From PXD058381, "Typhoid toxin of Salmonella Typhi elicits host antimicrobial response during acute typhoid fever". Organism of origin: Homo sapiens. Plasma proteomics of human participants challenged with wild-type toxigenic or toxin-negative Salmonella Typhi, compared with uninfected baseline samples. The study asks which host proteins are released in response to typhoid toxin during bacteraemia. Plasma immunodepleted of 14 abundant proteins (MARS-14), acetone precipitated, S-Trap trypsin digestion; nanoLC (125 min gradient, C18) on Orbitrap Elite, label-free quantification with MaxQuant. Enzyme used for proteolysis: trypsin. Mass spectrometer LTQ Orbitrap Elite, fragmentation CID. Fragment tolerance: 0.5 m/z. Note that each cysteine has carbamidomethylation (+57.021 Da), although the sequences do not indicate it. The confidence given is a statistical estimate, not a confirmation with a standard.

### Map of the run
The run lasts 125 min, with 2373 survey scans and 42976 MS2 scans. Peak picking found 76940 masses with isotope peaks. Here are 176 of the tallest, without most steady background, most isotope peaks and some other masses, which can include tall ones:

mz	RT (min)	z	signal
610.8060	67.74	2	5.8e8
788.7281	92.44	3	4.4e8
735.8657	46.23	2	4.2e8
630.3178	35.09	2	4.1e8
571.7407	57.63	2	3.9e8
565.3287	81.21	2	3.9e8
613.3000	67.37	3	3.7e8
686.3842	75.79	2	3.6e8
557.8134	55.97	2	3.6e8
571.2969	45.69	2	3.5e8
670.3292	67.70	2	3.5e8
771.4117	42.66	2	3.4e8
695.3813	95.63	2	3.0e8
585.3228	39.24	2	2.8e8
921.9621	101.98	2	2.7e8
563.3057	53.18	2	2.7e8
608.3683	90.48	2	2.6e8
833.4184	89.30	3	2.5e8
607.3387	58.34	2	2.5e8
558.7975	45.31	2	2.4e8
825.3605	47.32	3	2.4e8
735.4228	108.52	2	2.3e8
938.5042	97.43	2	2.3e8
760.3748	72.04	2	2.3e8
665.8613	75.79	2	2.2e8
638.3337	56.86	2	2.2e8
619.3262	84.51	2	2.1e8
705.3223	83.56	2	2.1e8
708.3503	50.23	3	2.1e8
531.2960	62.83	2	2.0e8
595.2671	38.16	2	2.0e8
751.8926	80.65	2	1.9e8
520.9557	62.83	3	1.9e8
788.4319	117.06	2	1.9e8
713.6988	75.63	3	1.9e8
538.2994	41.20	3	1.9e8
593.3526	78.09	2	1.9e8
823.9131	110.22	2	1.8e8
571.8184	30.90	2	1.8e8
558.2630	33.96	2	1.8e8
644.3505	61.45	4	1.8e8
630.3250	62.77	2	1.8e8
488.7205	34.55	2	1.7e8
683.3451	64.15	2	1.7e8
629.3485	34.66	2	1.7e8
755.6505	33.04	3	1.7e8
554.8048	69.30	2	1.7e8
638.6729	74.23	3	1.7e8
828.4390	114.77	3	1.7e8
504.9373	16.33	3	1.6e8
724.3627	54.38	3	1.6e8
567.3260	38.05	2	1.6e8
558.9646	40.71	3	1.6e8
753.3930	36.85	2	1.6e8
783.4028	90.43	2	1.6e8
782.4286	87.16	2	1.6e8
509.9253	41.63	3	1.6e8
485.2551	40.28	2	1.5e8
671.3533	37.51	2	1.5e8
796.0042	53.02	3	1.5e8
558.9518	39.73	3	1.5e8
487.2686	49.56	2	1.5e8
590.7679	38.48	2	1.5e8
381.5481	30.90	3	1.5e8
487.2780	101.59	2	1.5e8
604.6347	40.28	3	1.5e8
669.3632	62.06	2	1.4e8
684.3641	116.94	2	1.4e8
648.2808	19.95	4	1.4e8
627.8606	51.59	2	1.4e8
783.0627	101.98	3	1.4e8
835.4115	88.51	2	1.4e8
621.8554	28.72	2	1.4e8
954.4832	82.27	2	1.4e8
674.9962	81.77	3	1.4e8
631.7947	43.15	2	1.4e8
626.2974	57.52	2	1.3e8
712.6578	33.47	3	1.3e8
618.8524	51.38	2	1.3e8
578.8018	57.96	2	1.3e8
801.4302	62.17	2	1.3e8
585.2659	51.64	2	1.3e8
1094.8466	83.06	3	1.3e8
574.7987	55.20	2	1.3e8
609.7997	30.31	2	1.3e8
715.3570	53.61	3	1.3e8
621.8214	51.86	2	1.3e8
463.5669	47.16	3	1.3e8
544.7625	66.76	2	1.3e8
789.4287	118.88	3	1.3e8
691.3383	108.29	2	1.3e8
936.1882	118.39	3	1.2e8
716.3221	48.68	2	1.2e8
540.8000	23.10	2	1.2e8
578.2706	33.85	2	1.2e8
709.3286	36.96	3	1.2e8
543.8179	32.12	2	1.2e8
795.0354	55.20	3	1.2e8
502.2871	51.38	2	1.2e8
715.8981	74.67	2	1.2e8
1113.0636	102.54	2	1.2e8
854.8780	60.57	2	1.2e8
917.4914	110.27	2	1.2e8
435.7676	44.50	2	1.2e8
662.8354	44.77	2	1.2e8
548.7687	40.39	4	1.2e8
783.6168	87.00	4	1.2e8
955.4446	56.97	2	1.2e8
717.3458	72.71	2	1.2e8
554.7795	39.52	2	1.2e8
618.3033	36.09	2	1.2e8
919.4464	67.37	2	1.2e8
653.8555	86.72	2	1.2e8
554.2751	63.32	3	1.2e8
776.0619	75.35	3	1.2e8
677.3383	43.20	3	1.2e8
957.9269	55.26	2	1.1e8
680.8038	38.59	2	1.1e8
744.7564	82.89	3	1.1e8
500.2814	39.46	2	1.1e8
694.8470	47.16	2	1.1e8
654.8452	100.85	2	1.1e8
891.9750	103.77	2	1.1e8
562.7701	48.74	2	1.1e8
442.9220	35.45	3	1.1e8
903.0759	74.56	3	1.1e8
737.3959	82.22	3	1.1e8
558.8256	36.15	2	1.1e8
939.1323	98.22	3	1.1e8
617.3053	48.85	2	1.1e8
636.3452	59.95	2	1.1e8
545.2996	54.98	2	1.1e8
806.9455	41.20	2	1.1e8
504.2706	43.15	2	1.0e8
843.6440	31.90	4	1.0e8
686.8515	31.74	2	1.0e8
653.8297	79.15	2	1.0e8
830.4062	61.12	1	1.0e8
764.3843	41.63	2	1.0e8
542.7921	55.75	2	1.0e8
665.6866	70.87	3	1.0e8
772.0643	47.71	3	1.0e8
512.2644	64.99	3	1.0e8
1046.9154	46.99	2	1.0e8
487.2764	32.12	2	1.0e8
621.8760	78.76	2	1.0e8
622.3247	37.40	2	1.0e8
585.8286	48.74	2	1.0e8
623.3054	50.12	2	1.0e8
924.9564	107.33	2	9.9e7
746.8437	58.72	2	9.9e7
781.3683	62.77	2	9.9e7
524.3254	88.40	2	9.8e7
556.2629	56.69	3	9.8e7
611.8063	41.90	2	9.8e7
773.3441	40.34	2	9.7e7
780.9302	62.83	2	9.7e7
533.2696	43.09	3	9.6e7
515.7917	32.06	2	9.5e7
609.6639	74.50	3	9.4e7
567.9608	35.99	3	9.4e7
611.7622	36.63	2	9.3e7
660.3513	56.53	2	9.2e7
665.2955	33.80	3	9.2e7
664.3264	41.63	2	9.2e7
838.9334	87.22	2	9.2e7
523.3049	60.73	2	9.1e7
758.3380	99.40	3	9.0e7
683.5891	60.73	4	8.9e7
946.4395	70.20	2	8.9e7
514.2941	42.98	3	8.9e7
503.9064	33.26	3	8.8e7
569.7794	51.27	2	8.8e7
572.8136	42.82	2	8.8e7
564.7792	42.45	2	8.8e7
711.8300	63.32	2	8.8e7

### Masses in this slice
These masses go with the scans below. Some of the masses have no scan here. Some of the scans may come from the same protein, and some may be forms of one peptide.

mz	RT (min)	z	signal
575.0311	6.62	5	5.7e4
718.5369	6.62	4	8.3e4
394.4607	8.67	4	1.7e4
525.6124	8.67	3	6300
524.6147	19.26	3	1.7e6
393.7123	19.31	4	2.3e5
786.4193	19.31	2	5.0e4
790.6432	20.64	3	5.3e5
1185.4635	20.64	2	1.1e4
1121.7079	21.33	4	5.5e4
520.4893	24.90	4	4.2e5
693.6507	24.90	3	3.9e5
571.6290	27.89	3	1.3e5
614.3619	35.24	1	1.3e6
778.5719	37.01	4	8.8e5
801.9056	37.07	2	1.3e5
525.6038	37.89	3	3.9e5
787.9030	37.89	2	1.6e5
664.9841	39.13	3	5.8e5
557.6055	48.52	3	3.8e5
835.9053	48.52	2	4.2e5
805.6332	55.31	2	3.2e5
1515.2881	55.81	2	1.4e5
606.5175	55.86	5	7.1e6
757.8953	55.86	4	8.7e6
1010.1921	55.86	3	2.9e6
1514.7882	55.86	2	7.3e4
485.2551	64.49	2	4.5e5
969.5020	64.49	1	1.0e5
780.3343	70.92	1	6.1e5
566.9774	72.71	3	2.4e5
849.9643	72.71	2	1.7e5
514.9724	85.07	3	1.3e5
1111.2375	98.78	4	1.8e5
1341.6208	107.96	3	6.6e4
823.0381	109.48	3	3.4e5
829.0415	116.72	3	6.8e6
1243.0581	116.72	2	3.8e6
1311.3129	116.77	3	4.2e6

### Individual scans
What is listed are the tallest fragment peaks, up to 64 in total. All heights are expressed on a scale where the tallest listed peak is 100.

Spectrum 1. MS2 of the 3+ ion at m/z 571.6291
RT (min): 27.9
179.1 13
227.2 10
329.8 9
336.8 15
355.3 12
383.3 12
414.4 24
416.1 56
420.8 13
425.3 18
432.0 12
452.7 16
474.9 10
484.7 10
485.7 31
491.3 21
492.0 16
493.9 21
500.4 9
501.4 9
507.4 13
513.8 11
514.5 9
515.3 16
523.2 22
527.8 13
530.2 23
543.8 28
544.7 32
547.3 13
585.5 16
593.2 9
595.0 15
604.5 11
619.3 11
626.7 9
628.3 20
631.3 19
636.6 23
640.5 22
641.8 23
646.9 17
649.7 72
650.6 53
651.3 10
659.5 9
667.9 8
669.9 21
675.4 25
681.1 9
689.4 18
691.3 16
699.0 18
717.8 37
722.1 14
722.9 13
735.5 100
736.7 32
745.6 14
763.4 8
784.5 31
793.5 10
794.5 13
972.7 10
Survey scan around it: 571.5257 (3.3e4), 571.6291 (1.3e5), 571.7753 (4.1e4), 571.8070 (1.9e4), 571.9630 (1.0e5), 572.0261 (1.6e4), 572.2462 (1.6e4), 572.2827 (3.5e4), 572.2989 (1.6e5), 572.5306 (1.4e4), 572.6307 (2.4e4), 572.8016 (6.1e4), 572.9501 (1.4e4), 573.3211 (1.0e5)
Fragment annotation: y4 at 414.4 | y11 2+ at 649.7 | b4 at 416.1 | b6 at 628.3 | b9 2+ at 544.7 | b10 2+ at 593.2 | b13 2+ at 735.5 | y2-NH3 at 227.2
Suggested sequence: [+27.9949]-SGKDPDRFRPDGLPK - 0.75; else S[+27.9949]GKDPDRFRPDGLPK - 0.10; else something else - 0.15
Too few site-determining ions to place the modification firmly.
Source protein: Serum amyloid A-4 protein (SAA4, P35542)

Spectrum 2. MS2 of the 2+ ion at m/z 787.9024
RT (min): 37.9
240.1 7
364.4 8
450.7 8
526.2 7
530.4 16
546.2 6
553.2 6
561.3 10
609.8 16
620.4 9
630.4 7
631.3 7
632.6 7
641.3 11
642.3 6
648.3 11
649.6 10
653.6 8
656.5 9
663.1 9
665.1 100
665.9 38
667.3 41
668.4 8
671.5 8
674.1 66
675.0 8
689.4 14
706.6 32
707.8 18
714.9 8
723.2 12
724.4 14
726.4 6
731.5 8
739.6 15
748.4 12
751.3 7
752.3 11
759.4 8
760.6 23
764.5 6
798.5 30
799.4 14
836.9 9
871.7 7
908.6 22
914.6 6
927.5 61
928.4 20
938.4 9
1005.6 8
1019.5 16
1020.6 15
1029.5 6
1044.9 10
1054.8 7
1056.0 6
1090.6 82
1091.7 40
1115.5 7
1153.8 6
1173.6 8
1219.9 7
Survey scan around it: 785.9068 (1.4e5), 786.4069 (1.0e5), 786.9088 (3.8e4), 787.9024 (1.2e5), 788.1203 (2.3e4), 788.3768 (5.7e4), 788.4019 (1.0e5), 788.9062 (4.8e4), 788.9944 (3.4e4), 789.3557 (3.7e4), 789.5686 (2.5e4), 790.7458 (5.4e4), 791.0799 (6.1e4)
Fragment annotation: y4 at 530.4 | y5 at 667.3 | y6 at 798.5 | y7 at 927.5 | y8 at 1090.6 | y9 2+ at 609.8 | y10 2+ at 674.1 | y11 2+ at 731.5 | b5 at 648.3 | b7 at 908.6 | y10-H2O 2+ at 665.1 | b5-H2O at 630.4 | b5-NH3 at 631.3 | b6-H2O at 759.4 | a5 at 620.4 | y5 isotope at 668.4 | y6 isotope at 799.4 | y7 isotope at 928.4 | y8 isotope at 1091.7
Suggested sequence: LDQKYEMHELLR - 0.99
Source protein: Protein Z-dependent protease inhibitor (SERPINA10, Q9UK55)

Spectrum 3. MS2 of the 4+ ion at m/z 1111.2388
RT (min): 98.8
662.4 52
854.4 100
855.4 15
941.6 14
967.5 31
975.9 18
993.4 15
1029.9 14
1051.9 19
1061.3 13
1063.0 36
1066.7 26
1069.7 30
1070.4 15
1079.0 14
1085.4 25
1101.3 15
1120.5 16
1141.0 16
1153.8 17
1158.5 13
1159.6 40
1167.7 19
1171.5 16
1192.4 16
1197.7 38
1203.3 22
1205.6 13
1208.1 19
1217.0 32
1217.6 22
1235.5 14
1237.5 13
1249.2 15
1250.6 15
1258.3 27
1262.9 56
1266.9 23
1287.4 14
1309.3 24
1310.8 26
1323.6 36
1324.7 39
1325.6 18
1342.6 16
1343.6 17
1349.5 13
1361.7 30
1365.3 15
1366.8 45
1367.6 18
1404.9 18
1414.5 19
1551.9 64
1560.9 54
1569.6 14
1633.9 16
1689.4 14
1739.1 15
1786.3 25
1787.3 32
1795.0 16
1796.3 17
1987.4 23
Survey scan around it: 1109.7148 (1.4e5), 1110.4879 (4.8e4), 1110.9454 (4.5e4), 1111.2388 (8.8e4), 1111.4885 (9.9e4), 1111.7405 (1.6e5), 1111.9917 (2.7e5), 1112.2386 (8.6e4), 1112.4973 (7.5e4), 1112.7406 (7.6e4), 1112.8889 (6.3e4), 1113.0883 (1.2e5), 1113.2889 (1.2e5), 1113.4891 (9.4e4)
Fragment annotation: y7 at 854.4 | y8 at 967.5 | y9 at 1066.7 | y11 at 1323.6 | y11 2+ at 662.4 | y17 2+ at 941.6 | y22 2+ at 1217.0 | y28 2+ at 1560.9 | b11 at 1235.5 | b20 2+ at 1120.5 | b21 2+ at 1171.5 | b25 2+ at 1366.8 | b33 2+ at 1795.0 | b11-H2O at 1217.6 | y7 isotope at 855.4
Suggested sequence: QMLCTCLGN[+0.9840]GVSCQETAVTQTYGGNSNGEPCVLPFTYNGR - 0.55; else QMLCTCLGNGVSCQETAVTQTYGGNSN[+0.9840]GEPCVLPFTYNGR - 0.15; else Q[+0.9840]MLCTCLGNGVSCQETAVTQTYGGNSNGEPCVLPFTYNGR - 0.10; else something else - 0.20
Too few site-determining ions to place the modification firmly.
Source protein: Fibronectin (FN1, P02751), if the peptide is right

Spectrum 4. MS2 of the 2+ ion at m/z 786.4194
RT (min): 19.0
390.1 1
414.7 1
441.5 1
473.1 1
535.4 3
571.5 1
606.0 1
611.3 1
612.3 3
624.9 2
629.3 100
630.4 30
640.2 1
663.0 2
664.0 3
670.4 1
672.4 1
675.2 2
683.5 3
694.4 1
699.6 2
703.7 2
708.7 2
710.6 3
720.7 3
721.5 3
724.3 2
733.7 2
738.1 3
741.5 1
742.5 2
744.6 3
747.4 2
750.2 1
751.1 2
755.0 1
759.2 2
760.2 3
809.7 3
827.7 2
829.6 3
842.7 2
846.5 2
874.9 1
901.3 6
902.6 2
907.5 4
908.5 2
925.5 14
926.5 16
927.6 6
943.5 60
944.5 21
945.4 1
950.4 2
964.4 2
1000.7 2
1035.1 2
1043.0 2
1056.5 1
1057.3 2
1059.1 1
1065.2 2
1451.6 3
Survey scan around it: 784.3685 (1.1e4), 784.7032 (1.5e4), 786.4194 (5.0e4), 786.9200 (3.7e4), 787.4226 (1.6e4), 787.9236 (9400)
Fragment annotation: y5 at 629.3 | b8 at 943.5 | y5-NH3 at 612.3 | b8-H2O at 925.5 | b8-NH3 or y8-H2O at 926.5 | y5 isotope at 630.4
Suggested sequence: TRRVDTVDPPYPR - 0.85; else something else - 0.15
Source protein: Vitronectin (VTN, P04004)

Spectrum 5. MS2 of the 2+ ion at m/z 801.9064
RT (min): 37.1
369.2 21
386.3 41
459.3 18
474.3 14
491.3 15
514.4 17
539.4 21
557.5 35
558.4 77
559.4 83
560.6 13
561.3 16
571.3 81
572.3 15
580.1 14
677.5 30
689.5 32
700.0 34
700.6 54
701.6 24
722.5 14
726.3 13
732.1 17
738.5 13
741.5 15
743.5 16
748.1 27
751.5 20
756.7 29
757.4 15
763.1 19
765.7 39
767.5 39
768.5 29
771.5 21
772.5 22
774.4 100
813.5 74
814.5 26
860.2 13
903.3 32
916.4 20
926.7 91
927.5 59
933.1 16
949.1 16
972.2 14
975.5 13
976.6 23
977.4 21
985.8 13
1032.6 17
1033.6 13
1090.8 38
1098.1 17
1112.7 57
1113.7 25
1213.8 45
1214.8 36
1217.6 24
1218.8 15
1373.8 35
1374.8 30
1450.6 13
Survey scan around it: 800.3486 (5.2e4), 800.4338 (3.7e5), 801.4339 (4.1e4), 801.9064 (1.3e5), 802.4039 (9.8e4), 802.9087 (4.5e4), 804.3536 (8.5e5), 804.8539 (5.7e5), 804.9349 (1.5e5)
Fragment annotation: y3 at 386.3 | y4 at 514.4 | y5 at 571.3 | y6 at 700.6 | y7 at 813.5 | y8 at 926.7 | y9 at 1112.7 | y10 at 1213.8 | y11 at 1373.8 | y12 2+ at 751.5 | b4 at 491.3 | b5 at 677.5 | b8 at 1032.6 | b10 at 1217.6 | y3-NH3 at 369.2 | b4-NH3 at 474.3 | b6-H2O at 772.5 | y5 isotope at 572.3 | y6 isotope at 701.6 | y7 isotope at 814.5 | y8 isotope at 927.5 | b8 isotope at 1033.6 | y9 isotope at 1113.7 | y10 isotope at 1214.8 | b10 isotope at 1218.8 | y11 isotope at 1374.8
Suggested sequence: TKCTWLIEGQPNR - 0.99
Source protein: Attractin (ATRN, O75882)

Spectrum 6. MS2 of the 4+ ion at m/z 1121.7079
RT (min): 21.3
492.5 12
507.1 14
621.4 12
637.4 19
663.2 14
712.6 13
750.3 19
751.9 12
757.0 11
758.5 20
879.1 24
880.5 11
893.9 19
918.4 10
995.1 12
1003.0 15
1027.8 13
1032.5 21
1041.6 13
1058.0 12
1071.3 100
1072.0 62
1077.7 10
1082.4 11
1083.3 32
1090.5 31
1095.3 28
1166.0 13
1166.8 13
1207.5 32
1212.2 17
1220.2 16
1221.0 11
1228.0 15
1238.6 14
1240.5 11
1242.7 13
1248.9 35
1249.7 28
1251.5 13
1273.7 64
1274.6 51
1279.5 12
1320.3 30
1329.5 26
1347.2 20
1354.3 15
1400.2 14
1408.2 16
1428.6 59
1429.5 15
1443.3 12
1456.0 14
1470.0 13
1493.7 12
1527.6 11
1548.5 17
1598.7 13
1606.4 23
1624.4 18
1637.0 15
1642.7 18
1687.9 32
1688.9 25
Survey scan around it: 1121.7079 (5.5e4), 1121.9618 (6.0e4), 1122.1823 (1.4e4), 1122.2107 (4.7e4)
Fragment annotation: y6 at 621.4 | y7 at 758.5 | y8 at 918.4 | y12 at 1273.7 | y12 2+ at 637.4 | y21 2+ at 1220.2 | y22 2+ at 1248.9 | y26 2+ at 1428.6 | y29 2+ at 1637.0 | b5 at 663.2 | b13 2+ at 750.3 | b16 2+ at 879.1 | b33 3+ at 1242.7 | y16 2+ or b24-H2O 3+ at 893.9 | b20 2+ or b28 3+ at 1071.3 | y12 isotope at 1274.6
Suggested sequence: RCECGPGGHVTCQEGAACGPHEECRLEDGVQACHATGCGR via the M+1 peak - 0.70; else RCECGPGGHVTCQEGAACGPHEECR[+0.9840]LEDGVQACHATGCGR - 0.05; else something else - 0.25
The 1 Da shift has two readings: isotope or deamidation.
Source protein: IgGFc-binding protein (FCGBP, Q9Y6R7), if the peptide is right

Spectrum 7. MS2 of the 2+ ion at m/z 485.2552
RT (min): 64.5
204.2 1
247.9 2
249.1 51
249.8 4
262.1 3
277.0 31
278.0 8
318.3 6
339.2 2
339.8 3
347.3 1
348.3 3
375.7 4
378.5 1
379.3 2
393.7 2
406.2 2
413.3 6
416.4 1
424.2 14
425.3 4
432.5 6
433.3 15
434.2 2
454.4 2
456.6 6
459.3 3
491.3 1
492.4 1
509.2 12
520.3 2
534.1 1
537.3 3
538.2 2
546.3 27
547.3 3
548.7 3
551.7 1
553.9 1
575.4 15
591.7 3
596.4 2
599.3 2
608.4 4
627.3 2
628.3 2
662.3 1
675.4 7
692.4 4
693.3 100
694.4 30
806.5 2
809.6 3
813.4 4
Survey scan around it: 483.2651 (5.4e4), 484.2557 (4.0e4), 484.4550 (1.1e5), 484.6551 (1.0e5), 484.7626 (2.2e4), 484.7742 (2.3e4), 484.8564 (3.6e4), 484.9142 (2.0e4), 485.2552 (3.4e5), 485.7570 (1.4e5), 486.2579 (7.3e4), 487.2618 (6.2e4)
Fragment annotation: y3 at 318.3 | y4 at 433.3 | y5 at 546.3 | y6 at 693.3 | y7 at 806.5 | b2 at 277.0 | b3 at 424.2 | b4 at 537.3 | y6-H2O at 675.4 | b3-H2O at 406.2 | a2 at 249.1 | b3 isotope at 425.3 | y4 isotope at 434.2 | y5 isotope at 547.3 | y6 isotope at 694.4
Suggested sequence: YLFLN[+0.9840]GNK - 0.95; else YLFLNGN[+0.9840]K - 0.05
Too few site-determining ions to place the modification firmly.
Source protein: Leucine-rich alpha-2-glycoprotein (LRG1, P02750)

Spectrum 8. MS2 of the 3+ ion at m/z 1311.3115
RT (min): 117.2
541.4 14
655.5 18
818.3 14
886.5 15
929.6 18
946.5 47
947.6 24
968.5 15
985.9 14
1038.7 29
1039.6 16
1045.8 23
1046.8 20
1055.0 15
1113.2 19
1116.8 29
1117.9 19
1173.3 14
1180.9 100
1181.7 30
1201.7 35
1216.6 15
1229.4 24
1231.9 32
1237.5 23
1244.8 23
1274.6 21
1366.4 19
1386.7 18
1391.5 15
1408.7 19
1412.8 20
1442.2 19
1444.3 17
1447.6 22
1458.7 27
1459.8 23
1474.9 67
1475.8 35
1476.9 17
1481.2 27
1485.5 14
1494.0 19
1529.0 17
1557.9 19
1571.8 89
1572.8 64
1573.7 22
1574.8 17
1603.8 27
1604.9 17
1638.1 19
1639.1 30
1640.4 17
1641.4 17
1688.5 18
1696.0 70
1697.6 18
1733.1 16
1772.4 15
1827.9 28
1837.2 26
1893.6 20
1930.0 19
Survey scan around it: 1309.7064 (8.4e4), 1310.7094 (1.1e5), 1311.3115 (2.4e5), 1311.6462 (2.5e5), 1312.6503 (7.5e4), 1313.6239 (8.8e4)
Fragment annotation: y5 at 541.4 | y6 at 655.5 | y7 at 818.3 | y8 at 946.5 | y9 at 1045.8 | y10 at 1116.8 | y11 at 1231.9 | y13 at 1474.9 | y14 at 1603.8 | y15 at 1733.1 | y21 2+ at 1180.9 | y24 2+ at 1366.4 | y25 2+ at 1447.6 | y30 2+ at 1697.6 | b11 at 1038.7 | b12 at 1201.7 | b14 at 1458.7 | b15 at 1571.8 | b26 2+ at 1408.7 | b27 2+ at 1444.3 | b28 2+ at 1494.0 | b29 2+ at 1557.9 | b31 2+ at 1696.0 | b34 2+ at 1837.2 | b35 2+ at 1893.6 | y8-NH3 at 929.6 | y8 isotope at 947.6 | b11 isotope at 1039.6 | y10 isotope at 1117.9 | b14 isotope at 1459.8 | y13 isotope at 1475.8 | b15 isotope at 1572.8 | y14 isotope at 1604.9
Suggested sequence: GGASEHITTLAYQELPTADLMQ[+0.9840]EWGDAVQYNPAIIK - 0.75; else GGASEHITTLAYQ[+0.9840]ELPTADLMQEWGDAVQYNPAIIK - 0.10; else GGASEHITTLAYQELPTADLMQEWGDAVQYNPAIIK via the M+1 peak - 0.05; else something else - 0.10
Source protein: Complement component C8 beta chain (C8B, P07358)

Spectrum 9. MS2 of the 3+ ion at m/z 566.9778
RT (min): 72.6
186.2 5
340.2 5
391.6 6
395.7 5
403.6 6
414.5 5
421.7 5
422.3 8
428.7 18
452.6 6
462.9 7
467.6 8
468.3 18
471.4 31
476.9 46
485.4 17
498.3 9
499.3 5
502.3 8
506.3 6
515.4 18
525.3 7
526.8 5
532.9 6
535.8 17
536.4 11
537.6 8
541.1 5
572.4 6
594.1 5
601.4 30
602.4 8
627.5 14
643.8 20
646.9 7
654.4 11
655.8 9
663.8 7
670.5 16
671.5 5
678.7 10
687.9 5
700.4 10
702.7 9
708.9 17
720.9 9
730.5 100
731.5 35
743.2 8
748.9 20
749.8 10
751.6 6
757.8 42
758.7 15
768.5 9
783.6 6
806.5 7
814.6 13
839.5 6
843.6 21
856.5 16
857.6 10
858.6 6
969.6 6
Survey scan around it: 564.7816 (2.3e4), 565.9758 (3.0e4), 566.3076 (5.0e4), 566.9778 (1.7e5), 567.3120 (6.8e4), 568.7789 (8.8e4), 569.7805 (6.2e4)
Fragment annotation: y5 at 601.4 | y6 at 730.5 | y7 at 843.6 | y7 2+ at 422.3 | y8 2+ at 515.4 | y10 2+ at 643.8 | y11 2+ at 700.4 | y12 2+ at 757.8 | y13 2+ at 814.6 | b2 at 186.2 | b6 at 670.5 | b7 at 856.5 | b7 2+ at 428.7 | b8 at 969.6 | b8 2+ at 485.4 | b11 2+ at 663.8 | y8-H2O 2+ at 506.3 | b5-NH3 at 525.3 | y5 isotope at 602.4 | b6 isotope at 671.5 | y6 isotope at 731.5 | b7 isotope at 857.6
Suggested sequence: ANNNKQWLEIDLLK - 0.99
Source protein: Coagulation factor V (F5, P12259)

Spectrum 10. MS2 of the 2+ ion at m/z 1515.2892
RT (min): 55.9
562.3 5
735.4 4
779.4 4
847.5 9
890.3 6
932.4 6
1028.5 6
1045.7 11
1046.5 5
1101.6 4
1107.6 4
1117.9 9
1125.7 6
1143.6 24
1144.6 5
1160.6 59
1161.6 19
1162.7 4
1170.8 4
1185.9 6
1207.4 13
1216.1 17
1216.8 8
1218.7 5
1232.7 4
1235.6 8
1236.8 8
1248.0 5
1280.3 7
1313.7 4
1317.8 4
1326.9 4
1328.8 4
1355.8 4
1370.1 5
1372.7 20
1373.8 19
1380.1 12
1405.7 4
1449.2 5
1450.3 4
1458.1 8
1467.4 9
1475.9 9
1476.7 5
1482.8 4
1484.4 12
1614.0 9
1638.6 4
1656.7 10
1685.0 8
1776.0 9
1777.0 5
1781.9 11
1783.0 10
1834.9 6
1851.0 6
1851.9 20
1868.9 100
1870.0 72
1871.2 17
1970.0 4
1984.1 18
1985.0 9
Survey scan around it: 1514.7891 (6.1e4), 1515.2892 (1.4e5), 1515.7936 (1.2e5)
Fragment annotation: y8 at 847.5 | y10 at 1107.6 | y11 at 1235.6 | y12 at 1372.7 | y14 at 1614.0 | y15 at 1685.0 | y16 at 1781.9 | y17 at 1868.9 | y18 at 1984.1 | y20 2+ at 1117.9 | y22 2+ at 1216.1 | y23 2+ at 1280.3 | y25 2+ at 1380.1 | y27 2+ at 1458.1 | b9 at 932.4 | b10 at 1045.7 | b11 at 1160.6 | b16 at 1656.7 | y11-NH3 at 1218.7 | y12-NH3 at 1355.8 | y13-H2O at 1482.8 | y17-H2O at 1851.0 | y17-NH3 at 1851.9 | b10-NH3 at 1028.5 | b11-NH3 at 1143.6 | b17-H2O at 1776.0 | b10 isotope at 1046.5 | b11-NH3 isotope at 1144.6 | b11 isotope at 1161.6 | y12 isotope at 1373.8 | y16 isotope at 1783.0 | y17 isotope at 1870.0 | y18 isotope at 1985.0
Suggested sequence: NGVAQEPVHLDSPAIKHQFLLTGDTQGR via the M+1 peak - 0.98
Source protein: Alpha-1B-glycoprotein (A1BG, P04217)

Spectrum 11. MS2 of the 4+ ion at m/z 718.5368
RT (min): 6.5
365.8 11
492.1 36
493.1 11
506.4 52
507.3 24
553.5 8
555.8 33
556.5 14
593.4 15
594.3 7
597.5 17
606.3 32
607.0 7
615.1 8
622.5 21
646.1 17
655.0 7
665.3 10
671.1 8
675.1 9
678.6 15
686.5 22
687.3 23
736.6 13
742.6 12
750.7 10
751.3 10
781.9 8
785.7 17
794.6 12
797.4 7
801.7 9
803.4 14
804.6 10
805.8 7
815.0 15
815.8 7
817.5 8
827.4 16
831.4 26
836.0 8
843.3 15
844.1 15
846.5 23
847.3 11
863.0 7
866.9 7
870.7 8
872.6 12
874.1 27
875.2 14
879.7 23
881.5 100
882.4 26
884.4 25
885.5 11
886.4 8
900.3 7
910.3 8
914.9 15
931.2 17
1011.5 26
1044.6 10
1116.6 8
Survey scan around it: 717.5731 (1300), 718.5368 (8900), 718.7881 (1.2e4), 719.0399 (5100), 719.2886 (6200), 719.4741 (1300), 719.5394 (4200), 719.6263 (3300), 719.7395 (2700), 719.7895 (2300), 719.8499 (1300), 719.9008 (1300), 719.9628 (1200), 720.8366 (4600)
Fragment annotation: y4 at 593.4 | y5 2+ at 365.8 | y6 at 827.4 | y7 at 884.4 | y8 at 1044.6 | y11 2+ at 622.5 | y15 2+ at 881.5 | y16 2+ at 931.2 | b7 at 817.5 | b9 at 1011.5 | b9 2+ at 506.4 | b10 2+ at 555.8 | b12 2+ at 686.5 | b14 2+ at 815.0 | b15 2+ at 843.3 | b14-H2O 2+ at 805.8 | b4 or b11 2+ at 606.3 | y4 isotope at 594.3 | y7 isotope at 885.5
Suggested sequence: RCECGPGGHVTCQEGAACGPHEECR - 0.99
Source protein: IgGFc-binding protein (FCGBP, Q9Y6R7)

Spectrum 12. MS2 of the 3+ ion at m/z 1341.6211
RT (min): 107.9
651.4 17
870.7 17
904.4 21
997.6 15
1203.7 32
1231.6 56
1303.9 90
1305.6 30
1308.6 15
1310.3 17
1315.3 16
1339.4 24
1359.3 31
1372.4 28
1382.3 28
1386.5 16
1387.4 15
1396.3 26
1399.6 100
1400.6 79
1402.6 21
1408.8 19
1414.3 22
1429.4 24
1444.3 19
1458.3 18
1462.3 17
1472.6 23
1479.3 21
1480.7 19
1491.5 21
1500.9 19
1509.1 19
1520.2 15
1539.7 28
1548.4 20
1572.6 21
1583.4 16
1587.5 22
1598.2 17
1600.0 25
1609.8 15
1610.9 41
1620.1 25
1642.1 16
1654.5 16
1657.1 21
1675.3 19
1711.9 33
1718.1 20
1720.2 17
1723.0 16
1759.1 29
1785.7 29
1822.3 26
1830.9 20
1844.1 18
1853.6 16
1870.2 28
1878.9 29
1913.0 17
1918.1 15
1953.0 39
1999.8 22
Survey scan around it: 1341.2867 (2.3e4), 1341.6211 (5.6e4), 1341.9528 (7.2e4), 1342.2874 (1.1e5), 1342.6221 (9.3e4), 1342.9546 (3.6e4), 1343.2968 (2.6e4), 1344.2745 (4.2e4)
Fragment annotation: y11 at 1231.6 | y13 at 1399.6 | y24 2+ at 1305.6 | b8 at 997.6 | b15 at 1610.9 | b16 2+ at 870.7 | b29 2+ at 1583.4 | b31 2+ at 1675.3 | b28-H2O 2+ at 1500.9 | b34-H2O 2+ at 1844.1 | b24-H2O 2+ or y36 3+ at 1303.9 | y13 isotope at 1400.6
Suggested sequence: LHDNQNGW[+31.9898]SGDSAPVELILSDETLPAPEFSPEPESGR - 0.30; else something else - 0.70
Source protein: Alpha-1B-glycoprotein (A1BG, P04217), if the peptide is right

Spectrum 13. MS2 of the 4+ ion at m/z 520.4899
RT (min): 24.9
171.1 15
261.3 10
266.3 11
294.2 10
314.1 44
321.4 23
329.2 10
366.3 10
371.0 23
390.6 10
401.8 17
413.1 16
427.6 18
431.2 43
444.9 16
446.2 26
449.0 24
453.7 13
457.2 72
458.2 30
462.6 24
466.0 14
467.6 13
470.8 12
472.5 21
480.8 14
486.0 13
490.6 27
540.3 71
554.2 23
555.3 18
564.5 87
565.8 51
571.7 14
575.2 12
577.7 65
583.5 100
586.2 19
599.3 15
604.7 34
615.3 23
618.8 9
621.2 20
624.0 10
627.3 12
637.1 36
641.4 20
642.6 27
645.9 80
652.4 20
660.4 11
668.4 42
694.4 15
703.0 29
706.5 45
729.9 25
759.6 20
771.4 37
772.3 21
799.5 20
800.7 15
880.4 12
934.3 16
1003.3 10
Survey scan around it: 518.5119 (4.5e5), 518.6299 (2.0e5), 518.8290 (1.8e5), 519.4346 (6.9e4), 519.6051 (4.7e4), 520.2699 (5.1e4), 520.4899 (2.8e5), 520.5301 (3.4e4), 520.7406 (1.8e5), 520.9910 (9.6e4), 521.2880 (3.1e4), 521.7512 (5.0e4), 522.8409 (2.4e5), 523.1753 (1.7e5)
Fragment annotation: y5 at 586.2 | y7 at 799.5 | y8 2+ at 457.2 | y10 2+ at 564.5 | y11 2+ at 645.9 | y14 3+ at 540.3 | b3-H2O at 314.1 | b5-H2O at 599.3 | b7-H2O at 771.4 | b8-H2O at 934.3 | y11 3+ or y4-H2O at 431.2 | y15 3+ or b10 2+ at 583.5 | b7-H2O isotope at 772.3
Suggested sequence: EAMERGDYTLNNVHACAK - 0.99
Source protein: Complement component C8 beta chain (C8B, P07358)

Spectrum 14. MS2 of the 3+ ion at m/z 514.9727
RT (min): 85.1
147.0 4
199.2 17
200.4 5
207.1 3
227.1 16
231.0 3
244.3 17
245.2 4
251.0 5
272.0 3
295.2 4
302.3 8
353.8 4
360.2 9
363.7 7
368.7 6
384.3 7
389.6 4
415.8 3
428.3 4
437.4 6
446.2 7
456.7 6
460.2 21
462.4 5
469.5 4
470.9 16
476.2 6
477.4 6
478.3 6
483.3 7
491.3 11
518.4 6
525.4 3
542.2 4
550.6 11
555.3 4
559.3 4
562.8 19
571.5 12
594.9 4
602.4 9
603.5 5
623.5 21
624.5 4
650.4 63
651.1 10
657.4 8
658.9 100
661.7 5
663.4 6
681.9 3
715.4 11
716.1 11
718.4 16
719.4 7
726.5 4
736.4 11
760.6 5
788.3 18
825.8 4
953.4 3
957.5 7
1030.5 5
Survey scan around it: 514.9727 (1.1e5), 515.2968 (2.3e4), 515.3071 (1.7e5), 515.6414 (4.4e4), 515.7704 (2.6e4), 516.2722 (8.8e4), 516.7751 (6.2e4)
Fragment annotation: y1 at 147.0 | y2 at 244.3 | y6 at 718.4 | y6 2+ at 360.2 | y10 2+ at 594.9 | y11 2+ at 658.9 | y12 2+ at 715.4 | b2 at 227.1 | b4 at 483.3 | b6 at 726.5 | b6 2+ at 363.7 | b8 2+ at 470.9 | b11 2+ at 650.4 | a2 at 199.2 | y6 isotope at 719.4
Suggested sequence: LLQKGWVDLFVPK - 0.99
Source protein: Thyroxine-binding globulin (SERPINA7, P05543)

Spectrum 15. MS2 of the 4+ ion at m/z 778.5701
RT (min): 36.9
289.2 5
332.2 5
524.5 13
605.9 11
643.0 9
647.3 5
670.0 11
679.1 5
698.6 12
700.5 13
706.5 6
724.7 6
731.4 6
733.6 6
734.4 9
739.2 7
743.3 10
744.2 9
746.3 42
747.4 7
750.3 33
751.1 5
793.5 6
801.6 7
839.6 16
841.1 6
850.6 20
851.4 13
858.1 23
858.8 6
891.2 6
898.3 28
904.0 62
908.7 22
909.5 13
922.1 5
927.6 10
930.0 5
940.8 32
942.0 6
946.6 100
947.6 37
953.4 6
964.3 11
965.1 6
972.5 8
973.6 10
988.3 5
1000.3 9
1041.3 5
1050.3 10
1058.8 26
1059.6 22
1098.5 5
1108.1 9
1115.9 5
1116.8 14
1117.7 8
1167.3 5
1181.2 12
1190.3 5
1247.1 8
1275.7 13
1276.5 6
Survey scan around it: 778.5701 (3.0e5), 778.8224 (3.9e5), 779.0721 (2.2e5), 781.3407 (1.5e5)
Fragment annotation: y9 2+ at 524.5 | y12 2+ at 743.3 | y15 2+ at 908.7 | y18 2+ at 1058.8 | y18 3+ at 706.5 | y19 2+ at 1116.8 | y20 2+ at 1190.3 | y21 2+ at 1247.1 | y22 2+ at 1275.7 | y23 3+ at 904.0 | y26 3+ at 1000.3 | b11 at 1167.3 | b13 2+ at 698.6 | y20-H2O 2+ at 1181.2
Suggested sequence: LCGACGNFDGDQTN[+0.9840]DWHDSQEKPAMEK - 0.40; else LCGACGNFDGDQTNDWHDSQEKPAMEK via the M+1 peak - 0.20; else LCGACGN[+0.9840]FDGDQTNDWHDSQEKPAMEK - 0.15; else LCGACGNFDGDQTNDWHDSQ[+0.9840]EKPAMEK - 0.10
Source protein: IgGFc-binding protein (FCGBP, Q9Y6R7)

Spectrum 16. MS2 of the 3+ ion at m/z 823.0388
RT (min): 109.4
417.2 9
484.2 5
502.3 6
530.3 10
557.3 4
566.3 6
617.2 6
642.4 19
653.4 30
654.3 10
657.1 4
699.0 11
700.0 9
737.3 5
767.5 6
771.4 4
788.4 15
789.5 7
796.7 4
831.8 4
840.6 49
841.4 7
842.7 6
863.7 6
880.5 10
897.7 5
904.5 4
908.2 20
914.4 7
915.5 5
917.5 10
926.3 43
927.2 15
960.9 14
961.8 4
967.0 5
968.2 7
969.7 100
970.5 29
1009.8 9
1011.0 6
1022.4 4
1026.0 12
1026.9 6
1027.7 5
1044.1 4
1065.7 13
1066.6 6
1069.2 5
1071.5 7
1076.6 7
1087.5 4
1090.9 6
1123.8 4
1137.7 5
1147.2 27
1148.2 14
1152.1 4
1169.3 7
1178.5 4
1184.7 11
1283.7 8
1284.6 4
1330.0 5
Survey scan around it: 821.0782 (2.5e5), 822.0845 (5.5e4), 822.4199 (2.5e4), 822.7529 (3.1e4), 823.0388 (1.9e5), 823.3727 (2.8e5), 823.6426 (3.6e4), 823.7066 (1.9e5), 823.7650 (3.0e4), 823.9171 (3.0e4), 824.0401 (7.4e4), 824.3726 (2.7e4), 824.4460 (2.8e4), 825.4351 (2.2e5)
Fragment annotation: y5 at 653.4 | y7 at 880.5 | y9 at 1123.8 | y10 at 1283.7 | y10 2+ at 642.4 | y11 2+ at 699.0 | y13 2+ at 840.6 | y14 2+ at 897.7 | y15 2+ at 926.3 | y16 2+ at 969.7 | y17 2+ at 1026.0 | b4 at 417.2 | b5 at 530.3 | b8 at 788.4 | b10 at 1071.5 | b11 at 1184.7 | b16 2+ at 908.2 | b20 2+ at 1147.2 | b8-NH3 at 771.4 | a5 at 502.3 | b19 2+ or y18-H2O 2+ at 1065.7 | y5 isotope at 654.3 | b8 isotope at 789.5 | y10 isotope at 1284.6
Suggested sequence: DGFD[-18.0106]ISGNPWICDQNLSDLYR - 0.55; else D[-18.0106]GFDISGNPWICDQNLSDLYR - 0.30; else something else - 0.15
Too few site-determining ions to place the modification firmly.
Source protein: Leucine-rich alpha-2-glycoprotein (LRG1, P02750)

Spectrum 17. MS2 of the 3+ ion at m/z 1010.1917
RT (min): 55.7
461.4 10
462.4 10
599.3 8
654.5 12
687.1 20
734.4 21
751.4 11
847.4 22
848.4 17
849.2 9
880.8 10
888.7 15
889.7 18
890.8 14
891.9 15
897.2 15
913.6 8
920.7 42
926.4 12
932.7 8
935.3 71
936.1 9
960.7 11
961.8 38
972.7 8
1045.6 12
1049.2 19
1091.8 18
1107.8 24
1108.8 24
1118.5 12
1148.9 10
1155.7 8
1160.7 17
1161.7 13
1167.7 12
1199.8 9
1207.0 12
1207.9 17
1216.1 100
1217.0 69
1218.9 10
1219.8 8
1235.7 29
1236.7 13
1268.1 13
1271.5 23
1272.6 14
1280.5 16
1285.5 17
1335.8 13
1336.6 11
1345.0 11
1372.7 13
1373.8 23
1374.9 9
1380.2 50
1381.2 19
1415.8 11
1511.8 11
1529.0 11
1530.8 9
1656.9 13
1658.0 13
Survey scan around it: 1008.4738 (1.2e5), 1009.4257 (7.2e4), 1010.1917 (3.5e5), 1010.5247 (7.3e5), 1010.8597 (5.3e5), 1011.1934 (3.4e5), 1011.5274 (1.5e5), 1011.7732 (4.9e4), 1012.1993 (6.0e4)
Fragment annotation: y4 at 461.4 | y7 at 734.4 | y8 at 847.4 | y9 at 960.7 | y11 at 1235.7 | y12 at 1372.7 | y12 2+ at 687.1 | y16 2+ at 891.9 | y17 2+ at 935.3 | y19 2+ at 1049.2 | y22 2+ at 1216.1 | y23 2+ at 1280.5 | y25 2+ at 1380.2 | b6 at 599.3 | b10 at 1045.6 | b11 at 1160.7 | b14 at 1415.8 | b15 at 1529.0 | b16 at 1656.9 | b18 2+ at 961.8 | b20 2+ at 1091.8 | b17-H2O 2+ at 888.7 | b11 isotope at 1161.7 | y11 isotope at 1236.7 | b16 isotope at 1658.0
Suggested sequence: NGVAQEPVHLDSPAIKHQFLLTGDTQGR - 0.99
Source protein: Alpha-1B-glycoprotein (A1BG, P04217)

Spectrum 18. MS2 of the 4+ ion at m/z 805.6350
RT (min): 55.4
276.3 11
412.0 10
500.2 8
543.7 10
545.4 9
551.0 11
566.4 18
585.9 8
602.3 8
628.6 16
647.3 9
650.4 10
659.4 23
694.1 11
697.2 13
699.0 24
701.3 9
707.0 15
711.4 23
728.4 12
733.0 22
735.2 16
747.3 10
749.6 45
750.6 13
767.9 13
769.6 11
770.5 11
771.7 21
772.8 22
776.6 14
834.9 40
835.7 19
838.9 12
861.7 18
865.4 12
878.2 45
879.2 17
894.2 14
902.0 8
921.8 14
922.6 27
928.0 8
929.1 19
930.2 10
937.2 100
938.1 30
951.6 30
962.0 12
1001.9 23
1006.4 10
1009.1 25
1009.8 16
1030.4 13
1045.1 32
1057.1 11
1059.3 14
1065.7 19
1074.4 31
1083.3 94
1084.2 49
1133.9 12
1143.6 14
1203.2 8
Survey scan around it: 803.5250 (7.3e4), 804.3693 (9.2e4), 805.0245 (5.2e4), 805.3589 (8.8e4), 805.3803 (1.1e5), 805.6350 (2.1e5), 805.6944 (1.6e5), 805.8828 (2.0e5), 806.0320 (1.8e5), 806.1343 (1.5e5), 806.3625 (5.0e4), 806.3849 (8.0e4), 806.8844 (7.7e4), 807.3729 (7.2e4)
Fragment annotation: y13 2+ at 699.0 | y14 2+ at 749.6 | y16 2+ at 834.9 | y17 2+ at 878.2 | y17 3+ at 585.9 | y18 2+ at 951.6 | y19 2+ at 1009.1 | b10 2+ at 566.4 | b12 2+ at 659.4 | b13 2+ at 733.0
Suggested sequence: MGIQHAYSENADFSGLTEDNGLKLSNAAHK via the M+1 peak - 0.80; else something else - 0.20
Source protein: Thyroxine-binding globulin (SERPINA7, P05543), if the peptide is right

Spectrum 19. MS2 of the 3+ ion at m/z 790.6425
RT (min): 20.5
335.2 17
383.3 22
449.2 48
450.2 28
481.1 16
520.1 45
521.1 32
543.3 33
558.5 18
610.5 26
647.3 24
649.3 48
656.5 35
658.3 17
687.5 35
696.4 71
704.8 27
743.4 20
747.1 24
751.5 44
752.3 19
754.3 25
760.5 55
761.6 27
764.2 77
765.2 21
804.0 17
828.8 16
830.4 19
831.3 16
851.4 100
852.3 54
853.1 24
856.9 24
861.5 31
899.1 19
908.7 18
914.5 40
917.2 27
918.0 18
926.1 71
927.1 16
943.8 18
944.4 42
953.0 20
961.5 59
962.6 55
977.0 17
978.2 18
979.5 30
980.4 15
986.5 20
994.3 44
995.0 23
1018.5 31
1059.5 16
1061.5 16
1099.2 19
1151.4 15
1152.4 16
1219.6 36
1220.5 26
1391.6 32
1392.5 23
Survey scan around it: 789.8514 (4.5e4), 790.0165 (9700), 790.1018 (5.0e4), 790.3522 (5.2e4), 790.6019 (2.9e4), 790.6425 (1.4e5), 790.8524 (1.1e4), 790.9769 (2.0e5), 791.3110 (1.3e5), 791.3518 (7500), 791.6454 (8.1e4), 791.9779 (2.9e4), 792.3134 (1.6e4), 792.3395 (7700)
Fragment annotation: y2 at 335.2 | y3 at 449.2 | y4 at 520.1 | y5 at 649.3 | y6 at 764.2 | y7 at 851.4 | y8 at 979.5 | y10 at 1151.4 | y11 2+ at 656.5 | y14 2+ at 828.8 | y15 2+ at 856.9 | y16 2+ at 914.5 | y17 2+ at 994.3 | b3 at 383.3 | b4 at 543.3 | b5 at 658.3 | b7 at 830.4 | b8 at 944.4 | b9 at 1059.5 | b10 at 1219.6 | b10 2+ at 610.5 | b12 at 1391.6 | b12 2+ at 696.4 | b13 2+ at 760.5 | b14 2+ at 804.0 | b15 2+ at 861.5 | b16 2+ at 926.1 | b17 2+ at 961.5 | b18 2+ at 1018.5 | y11-H2O 2+ at 647.3 | y12-H2O 2+ at 704.8 | b13-H2O 2+ at 751.5 | y6 isotope at 765.2 | y7 isotope at 852.3 | y8 isotope at 980.4 | b10 isotope at 1220.5 | b12 isotope at 1392.5
Suggested sequence: RLLCN[+0.9840]GDNDCGDQSDEANCR - 0.85; else something else - 0.15
Source protein: Complement component C8 beta chain (C8B, P07358)

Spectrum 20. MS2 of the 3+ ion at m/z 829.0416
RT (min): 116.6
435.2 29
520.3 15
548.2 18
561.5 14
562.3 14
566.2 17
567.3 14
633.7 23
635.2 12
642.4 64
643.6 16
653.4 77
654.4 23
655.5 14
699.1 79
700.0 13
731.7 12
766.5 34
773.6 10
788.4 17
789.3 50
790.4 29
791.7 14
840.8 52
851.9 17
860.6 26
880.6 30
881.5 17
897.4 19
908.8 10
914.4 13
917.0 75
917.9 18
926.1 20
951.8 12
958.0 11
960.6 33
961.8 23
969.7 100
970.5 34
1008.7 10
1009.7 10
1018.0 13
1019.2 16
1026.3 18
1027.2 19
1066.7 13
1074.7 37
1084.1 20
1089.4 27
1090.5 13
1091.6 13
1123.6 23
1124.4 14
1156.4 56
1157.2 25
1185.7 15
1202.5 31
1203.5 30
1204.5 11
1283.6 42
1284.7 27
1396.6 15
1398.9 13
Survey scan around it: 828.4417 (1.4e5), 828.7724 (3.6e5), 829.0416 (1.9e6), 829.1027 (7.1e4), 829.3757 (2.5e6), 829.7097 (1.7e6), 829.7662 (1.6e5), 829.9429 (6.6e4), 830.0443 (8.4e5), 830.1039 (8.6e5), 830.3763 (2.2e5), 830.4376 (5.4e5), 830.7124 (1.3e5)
Fragment annotation: y4 at 566.2 | y5 at 653.4 | y6 at 766.5 | y7 at 880.6 | y8 at 1008.7 | y9 at 1123.6 | y10 at 1283.6 | y10 2+ at 642.4 | y11 at 1396.6 | y11 2+ at 699.1 | y13 2+ at 840.8 | y14 2+ at 897.4 | y15 2+ at 926.1 | y16 2+ at 969.7 | y17 2+ at 1026.3 | y20 2+ at 1185.7 | b4 at 435.2 | b5 at 548.2 | b6 at 635.2 | b10 at 1089.4 | b11 at 1202.5 | b15 2+ at 860.6 | b16 2+ at 917.0 | b17 2+ at 960.6 | b18 2+ at 1018.0 | b19 2+ at 1074.7 | b20 2+ at 1156.4 | b8-H2O at 788.4 | b8-NH3 at 789.3 | a5 at 520.3 | y5 isotope at 654.4 | b8-NH3 isotope at 790.4 | y7 isotope at 881.5 | b10 isotope at 1090.5 | b11 isotope at 1203.5 | y10 isotope at 1284.7
Suggested sequence: DGFDISGNPWICDQNLSDLYR - 0.99
Source protein: Leucine-rich alpha-2-glycoprotein (LRG1, P02750)

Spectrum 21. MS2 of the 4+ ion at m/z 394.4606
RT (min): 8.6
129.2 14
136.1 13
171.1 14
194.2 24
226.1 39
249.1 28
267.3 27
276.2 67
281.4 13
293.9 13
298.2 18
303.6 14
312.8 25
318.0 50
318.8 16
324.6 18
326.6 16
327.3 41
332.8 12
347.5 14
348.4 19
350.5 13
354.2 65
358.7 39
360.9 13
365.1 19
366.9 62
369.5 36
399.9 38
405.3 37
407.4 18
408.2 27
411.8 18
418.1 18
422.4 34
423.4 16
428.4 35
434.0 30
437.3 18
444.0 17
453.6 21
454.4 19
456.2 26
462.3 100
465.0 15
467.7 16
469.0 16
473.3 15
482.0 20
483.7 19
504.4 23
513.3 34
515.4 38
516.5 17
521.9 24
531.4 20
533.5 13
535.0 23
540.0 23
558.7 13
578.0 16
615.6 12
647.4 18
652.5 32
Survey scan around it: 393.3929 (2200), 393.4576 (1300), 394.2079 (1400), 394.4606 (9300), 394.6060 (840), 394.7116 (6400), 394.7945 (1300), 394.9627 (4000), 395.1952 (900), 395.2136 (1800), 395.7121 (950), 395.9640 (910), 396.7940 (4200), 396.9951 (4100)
Fragment annotation: y2 at 276.2 | y3 at 405.3 | y4 at 533.5 | y5 at 647.4 | y7 2+ at 462.3 | b4 at 515.4 | b5 at 652.5 | b7 2+ at 465.0 | a1 at 129.2 | b8 2+ or y8-H2O 2+ at 521.9 | Imm-Y at 136.1 | b4 isotope at 516.5
Suggested sequence: RLMNHYINKETR - 0.99
Source protein: Protein Z-dependent protease inhibitor (SERPINA10, Q9UK55)

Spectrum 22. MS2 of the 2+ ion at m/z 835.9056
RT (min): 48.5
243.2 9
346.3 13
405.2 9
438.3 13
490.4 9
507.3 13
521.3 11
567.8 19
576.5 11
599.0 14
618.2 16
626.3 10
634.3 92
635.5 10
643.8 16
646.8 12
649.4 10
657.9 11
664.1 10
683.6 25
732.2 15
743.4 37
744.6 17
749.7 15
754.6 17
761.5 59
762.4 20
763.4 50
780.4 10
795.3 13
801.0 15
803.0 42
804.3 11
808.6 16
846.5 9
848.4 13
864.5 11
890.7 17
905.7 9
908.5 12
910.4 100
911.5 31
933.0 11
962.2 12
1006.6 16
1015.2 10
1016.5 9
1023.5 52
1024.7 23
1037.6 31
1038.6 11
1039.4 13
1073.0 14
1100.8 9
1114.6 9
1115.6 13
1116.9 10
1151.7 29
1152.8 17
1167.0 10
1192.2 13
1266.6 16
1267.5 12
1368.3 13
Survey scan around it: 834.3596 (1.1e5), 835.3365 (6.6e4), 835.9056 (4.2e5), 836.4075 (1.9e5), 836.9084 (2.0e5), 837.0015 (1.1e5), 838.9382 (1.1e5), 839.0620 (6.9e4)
Fragment annotation: y6 at 634.3 | y7 at 763.4 | y8 at 910.4 | y9 at 1023.5 | y10 at 1151.7 | y10 2+ at 576.5 | y11 at 1266.6 | y12 2+ at 683.6 | b4 at 405.2 | b7 at 761.5 | b8 at 908.5 | b9 at 1037.6 | b7-H2O at 743.4 | y6 isotope at 635.5 | b7 isotope at 762.4 | y8 isotope at 911.5 | y9 isotope at 1024.7 | b9 isotope at 1038.6 | y10 isotope at 1152.8 | y11 isotope at 1267.5
Suggested sequence: SSMVDKIFEGNTNTK - 0.99
Source protein: Coagulation factor V (F5, P12259)

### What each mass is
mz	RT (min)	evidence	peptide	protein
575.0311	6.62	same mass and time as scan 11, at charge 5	RCECGPGGHVTCQEGAACGPHEECR	FCGBP
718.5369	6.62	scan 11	RCECGPGGHVTCQEGAACGPHEECR	FCGBP
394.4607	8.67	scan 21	RLMNHYINKETR	SERPINA10
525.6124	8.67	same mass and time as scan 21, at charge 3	RLMNHYINKETR	SERPINA10
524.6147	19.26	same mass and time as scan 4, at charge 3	TRRVDTVDPPYPR	VTN
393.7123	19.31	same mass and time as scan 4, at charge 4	TRRVDTVDPPYPR	VTN
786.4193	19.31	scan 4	TRRVDTVDPPYPR	VTN
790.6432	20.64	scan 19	RLLCN[+0.9840]GDNDCGDQSDEANCR	C8B
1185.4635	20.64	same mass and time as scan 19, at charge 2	RLLCN[+0.9840]GDNDCGDQSDEANCR	C8B
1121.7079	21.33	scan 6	RCECGPGGHVTCQEGAACGPHEECRLEDGVQACHATGCGR via the M+1 peak (uncertain)	FCGBP, if the peptide is right
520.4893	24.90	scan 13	EAMERGDYTLNNVHACAK	C8B
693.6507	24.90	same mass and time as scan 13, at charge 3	EAMERGDYTLNNVHACAK	C8B
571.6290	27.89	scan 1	[+27.9949]-SGKDPDRFRPDGLPK (site uncertain)	SAA4
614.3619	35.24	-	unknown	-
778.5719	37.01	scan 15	LCGACGNFDGDQTN[+0.9840]DWHDSQEKPAMEK (modification uncertain)	FCGBP
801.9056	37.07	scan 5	TKCTWLIEGQPNR	ATRN
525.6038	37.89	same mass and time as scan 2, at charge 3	LDQKYEMHELLR	SERPINA10
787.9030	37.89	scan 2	LDQKYEMHELLR	SERPINA10
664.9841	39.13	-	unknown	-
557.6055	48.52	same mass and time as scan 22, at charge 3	SSMVDKIFEGNTNTK	F5
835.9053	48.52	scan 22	SSMVDKIFEGNTNTK	F5
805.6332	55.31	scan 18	MGIQHAYSENADFSGLTEDNGLKLSNAAHK via the M+1 peak (uncertain)	SERPINA7, if the peptide is right
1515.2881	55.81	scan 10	NGVAQEPVHLDSPAIKHQFLLTGDTQGR via the M+1 peak	A1BG
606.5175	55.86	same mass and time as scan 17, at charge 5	NGVAQEPVHLDSPAIKHQFLLTGDTQGR	A1BG
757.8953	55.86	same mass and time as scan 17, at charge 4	NGVAQEPVHLDSPAIKHQFLLTGDTQGR	A1BG
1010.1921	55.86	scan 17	NGVAQEPVHLDSPAIKHQFLLTGDTQGR	A1BG
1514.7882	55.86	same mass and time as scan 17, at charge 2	NGVAQEPVHLDSPAIKHQFLLTGDTQGR	A1BG
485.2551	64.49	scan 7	YLFLN[+0.9840]GNK (site uncertain)	LRG1
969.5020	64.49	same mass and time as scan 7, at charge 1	YLFLN[+0.9840]GNK (site uncertain)	LRG1
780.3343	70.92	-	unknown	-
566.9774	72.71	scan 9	ANNNKQWLEIDLLK	F5
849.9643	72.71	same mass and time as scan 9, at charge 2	ANNNKQWLEIDLLK	F5
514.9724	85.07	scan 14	LLQKGWVDLFVPK	SERPINA7
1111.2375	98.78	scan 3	QMLCTCLGN[+0.9840]GVSCQETAVTQTYGGNSNGEPCVLPFTYNGR (uncertain)	FN1, if the peptide is right
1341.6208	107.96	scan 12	LHDNQNGW[+31.9898]SGDSAPVELILSDETLPAPEFSPEPESGR (only a guess)	A1BG, if the peptide is right
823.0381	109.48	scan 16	DGFD[-18.0106]ISGNPWICDQNLSDLYR (site uncertain)	LRG1
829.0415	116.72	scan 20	DGFDISGNPWICDQNLSDLYR	LRG1
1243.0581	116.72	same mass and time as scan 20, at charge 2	DGFDISGNPWICDQNLSDLYR	LRG1
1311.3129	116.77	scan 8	GGASEHITTLAYQELPTADLMQ[+0.9840]EWGDAVQYNPAIIK (modification uncertain)	C8B

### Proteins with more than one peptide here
- Scans 2 and 21: 2 peptides of Protein Z-dependent protease inhibitor (SERPINA10, Q9UK55). These scans cover residues 203-214 and 342-353 of its 444 residues.
- Scans 7, 16 and 20: 2 peptides of Leucine-rich alpha-2-glycoprotein (LRG1, P02750). These scans cover residues 240-247 and 292-312 of its 347 residues.
- Scans 8, 13 and 19: 3 peptides of Complement component C8 beta chain (C8B, P07358). These scans cover residues 137-156, 363-380 and 429-464 of its 591 residues.
- Scans 9 and 22: 2 peptides of Coagulation factor V (F5, P12259). These scans cover residues 2116-2129 and 2171-2185 of its 2224 residues.
- Scans 11 and 15: 2 peptides of IgGFc-binding protein (FCGBP, Q9Y6R7). These scans cover residues 4816-4840 and 5368-5394 of its 5405 residues. Scan 6 may belong here too.